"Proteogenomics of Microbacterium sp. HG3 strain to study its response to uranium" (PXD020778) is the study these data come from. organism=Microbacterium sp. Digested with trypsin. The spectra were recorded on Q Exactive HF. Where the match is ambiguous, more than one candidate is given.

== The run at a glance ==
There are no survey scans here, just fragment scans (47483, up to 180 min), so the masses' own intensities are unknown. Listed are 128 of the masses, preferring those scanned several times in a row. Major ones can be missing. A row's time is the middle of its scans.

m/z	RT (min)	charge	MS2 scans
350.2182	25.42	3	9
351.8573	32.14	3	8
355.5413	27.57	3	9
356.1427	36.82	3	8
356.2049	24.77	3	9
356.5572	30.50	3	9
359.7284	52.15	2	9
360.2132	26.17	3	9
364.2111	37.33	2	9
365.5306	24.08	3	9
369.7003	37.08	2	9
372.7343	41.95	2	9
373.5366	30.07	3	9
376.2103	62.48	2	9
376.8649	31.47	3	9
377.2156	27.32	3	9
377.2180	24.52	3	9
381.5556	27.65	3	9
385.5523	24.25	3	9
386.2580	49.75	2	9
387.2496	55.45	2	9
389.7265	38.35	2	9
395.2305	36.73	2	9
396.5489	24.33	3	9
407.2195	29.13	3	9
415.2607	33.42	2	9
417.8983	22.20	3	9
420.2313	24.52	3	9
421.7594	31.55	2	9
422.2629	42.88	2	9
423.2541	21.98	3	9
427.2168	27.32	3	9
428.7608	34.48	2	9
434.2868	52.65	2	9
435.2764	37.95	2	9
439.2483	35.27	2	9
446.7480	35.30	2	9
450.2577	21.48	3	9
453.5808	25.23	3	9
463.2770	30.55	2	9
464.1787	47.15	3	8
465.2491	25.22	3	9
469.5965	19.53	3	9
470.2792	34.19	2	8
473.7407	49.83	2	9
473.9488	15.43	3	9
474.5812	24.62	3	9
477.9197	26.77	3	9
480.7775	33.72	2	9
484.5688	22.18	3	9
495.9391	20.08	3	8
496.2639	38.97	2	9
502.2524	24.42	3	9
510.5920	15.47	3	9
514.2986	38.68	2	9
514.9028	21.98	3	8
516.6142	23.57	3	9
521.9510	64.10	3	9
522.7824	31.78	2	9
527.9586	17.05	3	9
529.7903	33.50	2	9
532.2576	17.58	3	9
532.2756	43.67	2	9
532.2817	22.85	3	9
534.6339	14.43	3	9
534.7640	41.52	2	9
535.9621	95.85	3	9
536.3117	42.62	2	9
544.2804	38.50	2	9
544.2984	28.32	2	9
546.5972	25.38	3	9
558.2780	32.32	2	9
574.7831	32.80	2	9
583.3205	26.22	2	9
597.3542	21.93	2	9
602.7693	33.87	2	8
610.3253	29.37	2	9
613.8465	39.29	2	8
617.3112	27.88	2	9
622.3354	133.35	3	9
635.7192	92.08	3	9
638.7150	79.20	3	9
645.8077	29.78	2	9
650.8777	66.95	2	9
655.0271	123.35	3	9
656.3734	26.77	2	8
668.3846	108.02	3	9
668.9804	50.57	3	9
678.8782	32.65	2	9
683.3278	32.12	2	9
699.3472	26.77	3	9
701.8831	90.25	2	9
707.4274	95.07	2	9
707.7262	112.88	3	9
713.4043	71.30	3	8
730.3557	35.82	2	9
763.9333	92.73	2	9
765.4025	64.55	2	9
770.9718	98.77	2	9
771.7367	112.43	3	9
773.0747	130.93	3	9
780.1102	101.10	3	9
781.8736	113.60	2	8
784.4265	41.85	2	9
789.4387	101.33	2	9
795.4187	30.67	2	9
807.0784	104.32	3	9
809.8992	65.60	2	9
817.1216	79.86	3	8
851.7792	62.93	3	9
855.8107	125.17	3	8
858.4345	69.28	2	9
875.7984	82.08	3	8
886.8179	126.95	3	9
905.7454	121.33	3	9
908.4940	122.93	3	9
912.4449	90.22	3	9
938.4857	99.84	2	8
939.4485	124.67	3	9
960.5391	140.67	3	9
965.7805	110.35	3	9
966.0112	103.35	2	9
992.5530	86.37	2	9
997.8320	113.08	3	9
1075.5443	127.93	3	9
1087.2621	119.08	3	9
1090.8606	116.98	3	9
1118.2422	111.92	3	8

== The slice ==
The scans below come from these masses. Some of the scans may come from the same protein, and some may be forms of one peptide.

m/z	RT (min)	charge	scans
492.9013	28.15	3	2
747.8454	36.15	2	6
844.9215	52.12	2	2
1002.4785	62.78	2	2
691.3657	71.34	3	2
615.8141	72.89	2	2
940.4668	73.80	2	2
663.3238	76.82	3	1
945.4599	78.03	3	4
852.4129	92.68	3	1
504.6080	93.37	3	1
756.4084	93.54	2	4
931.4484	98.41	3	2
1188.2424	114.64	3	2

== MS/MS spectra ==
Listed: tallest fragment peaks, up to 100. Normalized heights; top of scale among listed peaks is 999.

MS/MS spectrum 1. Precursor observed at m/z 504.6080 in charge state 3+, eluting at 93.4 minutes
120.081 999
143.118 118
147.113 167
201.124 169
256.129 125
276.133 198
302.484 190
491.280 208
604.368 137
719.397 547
Top hit: VTFGAFAVDLTTAAK - fairly high
Protein: a variant or close relative of HtaA domain-containing protein (PWF71_02330, A0AAJ5VC56, Microbacterium maritypicum)
Labelled peaks: 147.113 y1+; 491.280 y5+; 604.368 y6+; 719.397 y7+; 201.124 b2+; 276.133 int. FGA; 120.081 immonium F

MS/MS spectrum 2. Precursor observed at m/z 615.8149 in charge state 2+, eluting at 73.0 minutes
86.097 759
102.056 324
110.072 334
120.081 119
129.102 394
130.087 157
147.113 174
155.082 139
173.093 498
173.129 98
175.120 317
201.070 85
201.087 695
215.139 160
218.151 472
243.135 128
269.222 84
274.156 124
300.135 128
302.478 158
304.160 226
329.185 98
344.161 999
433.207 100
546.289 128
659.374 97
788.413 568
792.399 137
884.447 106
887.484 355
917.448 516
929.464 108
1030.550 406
Top hit: AELEELLEER - high
Protein: RNA polymerase-binding protein RbpA (NMQ05_09140, A0ACD4BAW0, Microbacterium maritypicum)
Labelled peaks: 175.120 y1+; 304.160 y2+; 433.207 y3+; 546.289 y4+; 659.374 y5+; 788.413 y6+; 917.448 y7+; 1030.550 y8+; 201.087 b2+; 173.093 a2+; 215.139 int. EL-CO; 243.135 int. EL; 86.097 immonium L/I; 102.056 immonium E

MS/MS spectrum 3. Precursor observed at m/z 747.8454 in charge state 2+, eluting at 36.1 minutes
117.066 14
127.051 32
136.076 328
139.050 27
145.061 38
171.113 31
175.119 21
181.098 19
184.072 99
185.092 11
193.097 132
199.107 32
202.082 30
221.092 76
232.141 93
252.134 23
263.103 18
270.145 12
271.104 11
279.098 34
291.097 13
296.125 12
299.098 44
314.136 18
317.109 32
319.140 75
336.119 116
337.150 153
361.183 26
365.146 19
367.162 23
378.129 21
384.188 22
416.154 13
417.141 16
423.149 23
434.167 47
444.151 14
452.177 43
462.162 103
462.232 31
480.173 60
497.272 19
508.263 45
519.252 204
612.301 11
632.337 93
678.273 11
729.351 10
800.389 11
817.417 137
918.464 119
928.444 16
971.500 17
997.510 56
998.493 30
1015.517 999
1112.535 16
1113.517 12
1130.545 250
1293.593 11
Top hit: GSGYDPTANLGTEGR - high
Protein: HtaA domain-containing protein (PWF71_02330, A0AAJ5VC56, Microbacterium maritypicum)
Labelled peaks: 175.119 y1+; 232.141 y2+; 361.183 y3+; 462.232 y4+; 519.252 y5+; 632.337 y6+; 817.417 y8+; 918.464 y9+; 1015.517 y10+; 508.263 y10++; 1130.545 y11+; 145.061 b2+; 202.082 b3+; 365.146 b4+; 480.173 b5+; 678.273 b7+; 729.351 y7-NH3+; 800.389 y8-NH3+; 997.510 y10-H2O+; 998.493 y10-NH3+; 1112.535 y11-H2O+; 1113.517 y11-NH3+; 127.051 b2-H2O+; 184.072 b3-H2O+; 462.162 b5-H2O+; 117.066 a2+; 337.150 a4+; 452.177 a5+; 171.113 int. LG; 181.098 int. PT-H2O; 193.097 int. GY-CO; 199.107 int. PT; 221.092 int. GY; 252.134 int. PTA-H2O; 270.145 int. PTA; 279.098 int. YD; 296.125 int. DPT-H2O; 314.136 int. DPT; 336.119 int. GYD; 384.188 int. PTAN; 423.149 int. SGYD; 497.272 int. PTANL; 136.076 immonium Y

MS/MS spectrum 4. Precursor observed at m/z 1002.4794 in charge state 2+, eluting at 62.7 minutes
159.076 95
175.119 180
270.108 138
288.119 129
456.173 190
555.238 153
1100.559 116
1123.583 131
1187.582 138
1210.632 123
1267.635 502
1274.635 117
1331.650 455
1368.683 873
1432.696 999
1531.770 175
Top hit: GTEANVTGSSGFLAM(+15.99)QYVR - high
Protein: HtaA domain-containing protein (PWF71_02330, A0AAJ5VC56, Microbacterium maritypicum)
Labelled peaks: 175.119 y1+; 1100.559 y9+; 1187.582 y10+; 1274.635 y11+; 1331.650 y12+; 1432.696 y13+; 1531.770 y14+; 159.076 b2+; 288.119 b3+; 1210.632 y11-CH4SO+; 270.108 b3-H2O+; 456.173 b5-NH3+; 555.238 b6-NH3+

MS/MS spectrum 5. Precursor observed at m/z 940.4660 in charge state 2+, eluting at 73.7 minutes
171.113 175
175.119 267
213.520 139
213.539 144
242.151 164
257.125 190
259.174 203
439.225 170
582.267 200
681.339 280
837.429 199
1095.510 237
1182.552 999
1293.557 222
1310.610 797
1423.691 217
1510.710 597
Top hit: LGAQSLQSEEGVVFMER - high
Protein: RNA polymerase-binding protein RbpA (NMQ05_09140, A0ACD4BAW0, Microbacterium maritypicum)
Labelled peaks: 175.119 y1+; 582.267 y4+; 681.339 y5+; 837.429 y7+; 1095.510 y9+; 1182.552 y10+; 1310.610 y11+; 1423.691 y12+; 1510.710 y13+; 171.113 b2+; 242.151 b3+; 1293.557 y11-NH3+; 439.225 b5-H2O+; 257.125 int. GAQ

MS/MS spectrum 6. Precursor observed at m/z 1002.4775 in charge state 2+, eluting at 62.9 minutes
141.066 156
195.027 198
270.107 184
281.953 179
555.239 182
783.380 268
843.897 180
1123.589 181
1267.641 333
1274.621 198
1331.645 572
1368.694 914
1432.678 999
The same precursor as scan 4 and at about the same time. Shared peaks include that scan's y11+, y12+ and y13+.
Top hit: GTEANVTGSSGFLAM(+15.99)QYVR - low
Protein: HtaA domain-containing protein (PWF71_02330, A0AAJ5VC56, Microbacterium maritypicum), if the peptide is right
Labelled peaks: 783.380 y6+; 1274.621 y11+; 1331.645 y12+; 1432.678 y13+; 1123.589 y10-CH4SO+; 1267.641 y12-CH4SO+; 1368.694 y13-CH4SO+; 141.066 b2-H2O+; 270.107 b3-H2O+; 555.239 b6-NH3+

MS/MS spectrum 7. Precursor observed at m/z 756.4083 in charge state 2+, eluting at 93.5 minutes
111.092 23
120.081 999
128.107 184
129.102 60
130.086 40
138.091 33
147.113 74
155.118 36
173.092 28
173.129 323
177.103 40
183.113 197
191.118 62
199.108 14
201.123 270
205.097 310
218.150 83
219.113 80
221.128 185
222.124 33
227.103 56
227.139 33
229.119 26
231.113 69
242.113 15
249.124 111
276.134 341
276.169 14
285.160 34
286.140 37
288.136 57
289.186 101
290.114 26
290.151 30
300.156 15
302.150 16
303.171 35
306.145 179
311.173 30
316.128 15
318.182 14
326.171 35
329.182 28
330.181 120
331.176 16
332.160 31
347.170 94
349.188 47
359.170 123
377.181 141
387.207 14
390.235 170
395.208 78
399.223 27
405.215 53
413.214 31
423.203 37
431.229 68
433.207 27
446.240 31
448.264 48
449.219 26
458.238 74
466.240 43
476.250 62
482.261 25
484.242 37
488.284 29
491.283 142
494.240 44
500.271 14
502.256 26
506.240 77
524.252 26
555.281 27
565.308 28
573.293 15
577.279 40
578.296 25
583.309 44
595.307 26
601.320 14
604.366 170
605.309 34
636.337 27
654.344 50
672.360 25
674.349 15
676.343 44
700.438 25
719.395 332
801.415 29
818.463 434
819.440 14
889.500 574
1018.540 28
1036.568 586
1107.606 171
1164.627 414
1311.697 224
Same neutral mass as scan 1, at another charge and at about the same time. Shared peaks include that scan's b2+, y1+, y5+, y6+ and y7+.
Top hit: VTFGAFAVDLTTAAK - high
Protein: a variant or close relative of HtaA domain-containing protein (PWF71_02330, A0AAJ5VC56, Microbacterium maritypicum)
Labelled peaks: 147.113 y1+; 218.150 y2+; 289.186 y3+; 390.235 y4+; 491.283 y5+; 604.366 y6+; 719.395 y7+; 818.463 y8+; 889.500 y9+; 1036.568 y10+; 1107.606 y11+; 1164.627 y12+; 1311.697 y13+; 201.123 b2+; 405.215 b4+; 476.250 b5+; 129.102 y1-H2O+; 130.086 y1-NH3+; 183.113 b2-H2O+; 330.181 b3-H2O+; 387.207 b4-H2O+; 458.238 b5-H2O+; 605.309 b6-H2O+; 676.343 b7-H2O+; 173.129 a2+; 177.103 int. FG-CO; 191.118 int. AF-CO; 205.097 int. FG; 219.113 int. AF; 221.128 int. TF-CO; 229.119 int. DL; 231.113 int. TF-H2O; 249.124 int. TF; 276.134 int. FGA; 286.140 int. AVD; 288.136 int. TFG-H2O; 290.151 int. AFA; 306.145 int. TFG; 318.182 int. FAV; 347.170 int. GAFA; 377.181 int. TFGA; 399.223 int. AVDL; 423.203 int. FGAF; 433.207 int. FAVD; 120.081 immonium F
Apparently also in the isolation window: ATSIVEAVPEVAGQTILVNGVAK [z=3] - 173.092 b2+; 488.284 y5+; 601.320 b6+; 672.360 b7+; 700.438 y7+

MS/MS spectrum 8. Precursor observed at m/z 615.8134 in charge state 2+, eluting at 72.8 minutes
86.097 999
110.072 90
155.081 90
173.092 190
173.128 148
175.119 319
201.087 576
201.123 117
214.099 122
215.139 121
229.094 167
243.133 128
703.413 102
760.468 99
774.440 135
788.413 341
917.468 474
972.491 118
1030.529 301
The same precursor as scan 2 and at about the same time. The peaks in common include scan 2's b2+, y1+, y6+, y7+ and y8+.
Top hit: AELEELLEER - fairly high
Protein: RNA polymerase-binding protein RbpA (NMQ05_09140, A0ACD4BAW0, Microbacterium maritypicum)
Labelled peaks: 175.119 y1+; 788.413 y6+; 917.468 y7+; 1030.529 y8+; 201.087 b2+; 173.092 a2+; 215.139 int. EL-CO; 243.133 int. EL; 86.097 immonium L/I

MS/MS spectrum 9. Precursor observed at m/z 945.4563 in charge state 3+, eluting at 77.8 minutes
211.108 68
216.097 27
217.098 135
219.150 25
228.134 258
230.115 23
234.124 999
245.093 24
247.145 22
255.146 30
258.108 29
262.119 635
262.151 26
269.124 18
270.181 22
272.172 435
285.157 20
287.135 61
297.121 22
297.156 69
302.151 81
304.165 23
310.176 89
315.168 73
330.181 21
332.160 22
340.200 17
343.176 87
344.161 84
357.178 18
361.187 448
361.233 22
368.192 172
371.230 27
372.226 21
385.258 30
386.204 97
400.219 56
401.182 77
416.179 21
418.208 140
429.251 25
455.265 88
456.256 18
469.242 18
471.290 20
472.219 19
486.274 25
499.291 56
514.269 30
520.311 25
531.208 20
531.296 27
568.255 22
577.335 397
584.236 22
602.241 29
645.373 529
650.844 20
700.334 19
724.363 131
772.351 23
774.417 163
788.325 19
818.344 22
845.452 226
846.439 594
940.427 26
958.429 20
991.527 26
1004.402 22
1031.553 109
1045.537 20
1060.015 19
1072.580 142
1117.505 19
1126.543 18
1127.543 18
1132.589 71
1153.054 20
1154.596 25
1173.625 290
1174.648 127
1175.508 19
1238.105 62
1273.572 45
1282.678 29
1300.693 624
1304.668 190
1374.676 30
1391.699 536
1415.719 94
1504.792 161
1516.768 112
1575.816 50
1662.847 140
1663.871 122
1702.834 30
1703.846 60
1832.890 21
Top hit: NFVGLADGTQEWTDPATGKPGDGPLYK - high
Protein: Peptidylprolyl isomerase (NMQ05_00110, A0ACD4B5Z3, Microbacterium maritypicum)
Labelled peaks: 310.176 y2+; 520.311 y4+; 577.335 y5+; 846.439 y8+; 1031.553 y10+; 1132.589 y11+; 1300.693 y13+; 650.844 y13++; 1415.719 y14+; 1516.768 y15+; 1702.834 y16+; 262.119 b2+; 361.187 b3+; 418.208 b4+; 531.296 b5+; 1282.678 y13-H2O+; 245.093 b2-NH3+; 343.176 b3-H2O+; 344.161 b3-NH3+; 401.182 b4-NH3+; 514.269 b5-NH3+; 700.334 b7-NH3+; 234.124 a2+; 219.150 int. FV-CO; 230.115 int. TQ; 247.145 int. FV; 258.108 int. QE; 269.124 int. GTQ-H2O; 270.181 int. VGL; 287.135 int. GTQ; 304.165 int. FVG; 340.200 int. GKPG; 357.178 int. GLAD; 416.179 int. GTQE; 455.265 int. PATGK; 1703.846 y16+ isotope
Apparently also in the isolation window: VQSAISMTQVAEPYIPR [z=2] - 228.134 b2+; 272.172 y2+; 315.168 b3+; 385.258 y3+; 386.204 b4+; 499.291 b5+; 645.373 y5+; 774.417 y6+; 845.452 y7+; 1045.537 b10+; 1072.580 y9+; 1173.625 y10+; 1304.668 y11+; 1391.699 y12+; 1504.792 y13+; 1575.816 y14+; 1662.847 y15+

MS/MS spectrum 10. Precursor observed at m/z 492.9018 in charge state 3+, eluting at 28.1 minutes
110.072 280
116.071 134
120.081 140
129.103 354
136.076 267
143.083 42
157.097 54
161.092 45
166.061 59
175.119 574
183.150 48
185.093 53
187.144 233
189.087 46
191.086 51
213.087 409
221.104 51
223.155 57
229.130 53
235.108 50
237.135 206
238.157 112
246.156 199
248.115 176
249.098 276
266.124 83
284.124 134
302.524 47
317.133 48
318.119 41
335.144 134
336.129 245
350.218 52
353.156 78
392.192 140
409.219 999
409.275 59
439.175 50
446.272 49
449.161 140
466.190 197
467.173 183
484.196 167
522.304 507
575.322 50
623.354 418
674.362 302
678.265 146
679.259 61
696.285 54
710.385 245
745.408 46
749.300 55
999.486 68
Top hit: QHSMPDASTIYAR - high
Protein: a variant or close relative of HtaA domain-containing protein (PWF71_02330, A0AAJ5VC56, Microbacterium maritypicum)
Labelled peaks: 175.119 y1+; 246.156 y2+; 409.219 y3+; 522.304 y4+; 623.354 y5+; 710.385 y6+; 266.124 b2+; 353.156 b3+; 484.196 b4+; 696.285 b6+; 229.130 y2-NH3+; 392.192 y3-NH3+; 248.115 b2-H2O+; 249.098 b2-NH3+; 335.144 b3-H2O+; 336.129 b3-NH3+; 466.190 b4-H2O+; 467.173 b4-NH3+; 678.265 b6-H2O+; 679.259 b6-NH3+; 749.300 b7-H2O+; 161.092 int. ST-CO; 185.093 int. PD-CO; 189.087 int. ST; 213.087 int. PD; 235.108 int. YA; 284.124 int. PDA; 110.072 immonium H; 136.076 immonium Y

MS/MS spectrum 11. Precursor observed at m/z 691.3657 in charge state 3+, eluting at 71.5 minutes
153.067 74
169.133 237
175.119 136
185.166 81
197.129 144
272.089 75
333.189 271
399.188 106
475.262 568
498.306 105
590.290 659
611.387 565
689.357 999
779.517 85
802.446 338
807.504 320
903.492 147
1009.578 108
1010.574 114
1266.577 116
Top hit: VRLELPVSDC(+57.02)TIVDAAGTR - high
Labelled peaks: 175.119 y1+; 333.189 y3+; 475.262 y5+; 590.290 y6+; 689.357 y7+; 802.446 y8+; 903.492 y9+; 498.306 b4+; 611.387 b5+; 807.504 b7+; 1009.578 b9+; 779.517 a7+; 169.133 int. PV-CO; 197.129 int. PV; 399.188 int. PVSD; 1010.574 b9+ isotope

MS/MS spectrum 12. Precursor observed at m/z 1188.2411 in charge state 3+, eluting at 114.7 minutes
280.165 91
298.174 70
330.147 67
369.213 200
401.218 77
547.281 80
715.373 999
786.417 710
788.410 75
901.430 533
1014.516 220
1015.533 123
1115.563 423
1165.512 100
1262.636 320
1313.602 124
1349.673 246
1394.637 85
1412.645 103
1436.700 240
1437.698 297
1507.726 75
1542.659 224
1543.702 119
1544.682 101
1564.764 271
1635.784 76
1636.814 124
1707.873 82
Top hit: GTESGLSGGGGYAAFVM(+15.99)PTVAAGASSFTLDAPAGSLDR picked at isotope +1 - fairly high
Labelled peaks: 547.281 y5+; 715.373 y7+; 786.417 y8+; 901.430 y9+; 1014.516 y10+; 1115.563 y11+; 1262.636 y12+; 1349.673 y13+; 1436.700 y14+; 1507.726 y15+; 1564.764 y16+; 1635.784 y17+; 1165.512 b14+; 280.165 int. PTV-H2O; 298.174 int. PTV; 369.213 int. PTVA; 1437.698 y14+ isotope

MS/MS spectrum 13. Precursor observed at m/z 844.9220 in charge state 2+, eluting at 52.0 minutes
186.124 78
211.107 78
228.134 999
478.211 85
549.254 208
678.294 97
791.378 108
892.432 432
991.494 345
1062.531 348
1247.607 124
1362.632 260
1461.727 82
Top hit: LNVDGQAVTLEASDEK - high
Labelled peaks: 478.211 y4+; 549.254 y5+; 678.294 y6+; 791.378 y7+; 892.432 y8+; 991.494 y9+; 1062.531 y10+; 1247.607 y12+; 1362.632 y13+; 1461.727 y14+; 228.134 b2+; 211.107 b2-NH3+

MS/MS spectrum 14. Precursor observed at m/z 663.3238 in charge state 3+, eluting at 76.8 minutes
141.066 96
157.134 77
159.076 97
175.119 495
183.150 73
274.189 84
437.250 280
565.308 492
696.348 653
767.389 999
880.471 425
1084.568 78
Against scan 4, the neutral mass is about 15.99 Da lighter. Shared peaks include that scan's b2+ and y1+. Shifted by that mass: scan 4's y9+ to 1084.568.
Top hit: GTEANVTGSSGFLAMQYVR - high
Protein: HtaA domain-containing protein (PWF71_02330, A0AAJ5VC56, Microbacterium maritypicum)
Labelled peaks: 175.119 y1+; 274.189 y2+; 437.250 y3+; 565.308 y4+; 696.348 y5+; 767.389 y6+; 880.471 y7+; 1084.568 y9+; 159.076 b2+; 141.066 b2-H2O+

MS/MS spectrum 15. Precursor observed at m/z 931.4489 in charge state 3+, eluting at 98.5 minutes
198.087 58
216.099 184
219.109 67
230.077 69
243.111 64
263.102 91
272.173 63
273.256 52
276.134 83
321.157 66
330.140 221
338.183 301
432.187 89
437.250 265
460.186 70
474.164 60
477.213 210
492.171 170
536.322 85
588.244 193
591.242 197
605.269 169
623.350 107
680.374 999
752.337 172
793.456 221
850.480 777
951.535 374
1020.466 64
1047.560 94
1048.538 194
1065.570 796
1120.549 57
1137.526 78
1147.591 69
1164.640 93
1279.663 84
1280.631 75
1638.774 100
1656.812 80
Top hit: SGGQFQFGQTVGGDFDVNTGLGSVVYR - high
Protein: HtaA domain-containing protein (PWF71_02330, A0AAJ5VC56, Microbacterium maritypicum)
Labelled peaks: 338.183 y2+; 437.250 y3+; 536.322 y4+; 623.350 y5+; 680.374 y6+; 793.456 y7+; 850.480 y8+; 951.535 y9+; 1065.570 y10+; 1164.640 y11+; 1279.663 y12+; 330.140 b4+; 477.213 b5+; 605.269 b6+; 752.337 b7+; 1137.526 b11+; 321.157 y2-NH3+; 1047.560 y10-H2O+; 1048.538 y10-NH3+; 1638.774 y16-NH3+; 460.186 b5-NH3+; 588.244 b6-NH3+; 1020.466 b10-H2O+; 198.087 int. NT-H2O; 216.099 int. NT; 230.077 int. GGD; 243.111 int. GGQ; 263.102 int. DF; 276.134 int. QF

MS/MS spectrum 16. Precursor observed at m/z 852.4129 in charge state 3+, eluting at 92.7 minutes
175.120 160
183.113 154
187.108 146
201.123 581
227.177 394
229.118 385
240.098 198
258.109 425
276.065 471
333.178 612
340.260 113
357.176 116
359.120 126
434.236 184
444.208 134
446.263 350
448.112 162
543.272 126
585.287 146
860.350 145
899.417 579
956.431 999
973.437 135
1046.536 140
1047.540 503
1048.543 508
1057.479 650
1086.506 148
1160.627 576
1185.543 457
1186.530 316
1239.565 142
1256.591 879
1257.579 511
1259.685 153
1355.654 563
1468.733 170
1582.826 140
Top hit: LDC(+57.02)DGDAILLLVAQTGPAC(+57.02)HTGTR picked at isotope +1 - fairly high
Protein: Phosphoribosyl-AMP cyclohydrolase (hisI, A0AAJ5VE94, Microbacterium maritypicum)
Labelled peaks: 175.120 y1+; 434.236 y4+; 899.417 y8+; 956.431 y9+; 1057.479 y10+; 1185.543 y11+; 1256.591 y12+; 1355.654 y13+; 1468.733 y14+; 229.118 b2+; 860.350 b8+; 973.437 b9+; 1086.506 b10+; 1239.565 y12-NH3+; 201.123 a2+; 227.177 int. IL; 276.065 int. DC(+57.02); 340.260 int. ILL; 357.176 int. GDAI; 359.120 int. DGDA; 448.112 int. DC(+57.02)DG

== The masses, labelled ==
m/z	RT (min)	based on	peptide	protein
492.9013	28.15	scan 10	QHSMPDASTIYAR	a variant or close relative of HtaA domain-containing protein (A0AAJ5VC56)
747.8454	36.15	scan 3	GSGYDPTANLGTEGR	HtaA domain-containing protein (A0AAJ5VC56)
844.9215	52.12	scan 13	LNVDGQAVTLEASDEK	-
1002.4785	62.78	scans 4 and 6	GTEANVTGSSGFLAM(+15.99)QYVR	HtaA domain-containing protein (A0AAJ5VC56)
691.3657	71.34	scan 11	VRLELPVSDC(+57.02)TIVDAAGTR	-
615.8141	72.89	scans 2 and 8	AELEELLEER	RNA polymerase-binding protein RbpA (A0ACD4BAW0)
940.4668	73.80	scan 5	LGAQSLQSEEGVVFMER	RNA polymerase-binding protein RbpA (A0ACD4BAW0)
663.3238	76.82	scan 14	GTEANVTGSSGFLAMQYVR	HtaA domain-containing protein (A0AAJ5VC56)
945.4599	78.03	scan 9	NFVGLADGTQEWTDPATGKPGDGPLYK	Peptidylprolyl isomerase (A0ACD4B5Z3)
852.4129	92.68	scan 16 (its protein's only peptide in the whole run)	LDC(+57.02)DGDAILLLVAQTGPAC(+57.02)HTGTR picked at isotope +1	hisI (rests on one peptide)
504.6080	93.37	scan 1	VTFGAFAVDLTTAAK	a variant or close relative of HtaA domain-containing protein (A0AAJ5VC56)
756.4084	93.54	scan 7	VTFGAFAVDLTTAAK	a variant or close relative of HtaA domain-containing protein (A0AAJ5VC56)
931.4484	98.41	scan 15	SGGQFQFGQTVGGDFDVNTGLGSVVYR	HtaA domain-containing protein (A0AAJ5VC56)
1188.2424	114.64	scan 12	GTESGLSGGGGYAAFVM(+15.99)PTVAAGASSFTLDAPAGSLDR picked at isotope +1	-

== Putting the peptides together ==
- Scans 1, 3, 4, 7, 10, 14 and 15: 5 peptides of HtaA domain-containing protein (PWF71_02330, A0AAJ5VC56, Microbacterium maritypicum) or of its close relatives. Scan 6 may belong here too.
- Scans 2, 5 and 8: 2 peptides of RNA polymerase-binding protein RbpA (NMQ05_09140, A0ACD4BAW0, Microbacterium maritypicum). These scans cover residues 11-27 and 97-106 of its 127 residues.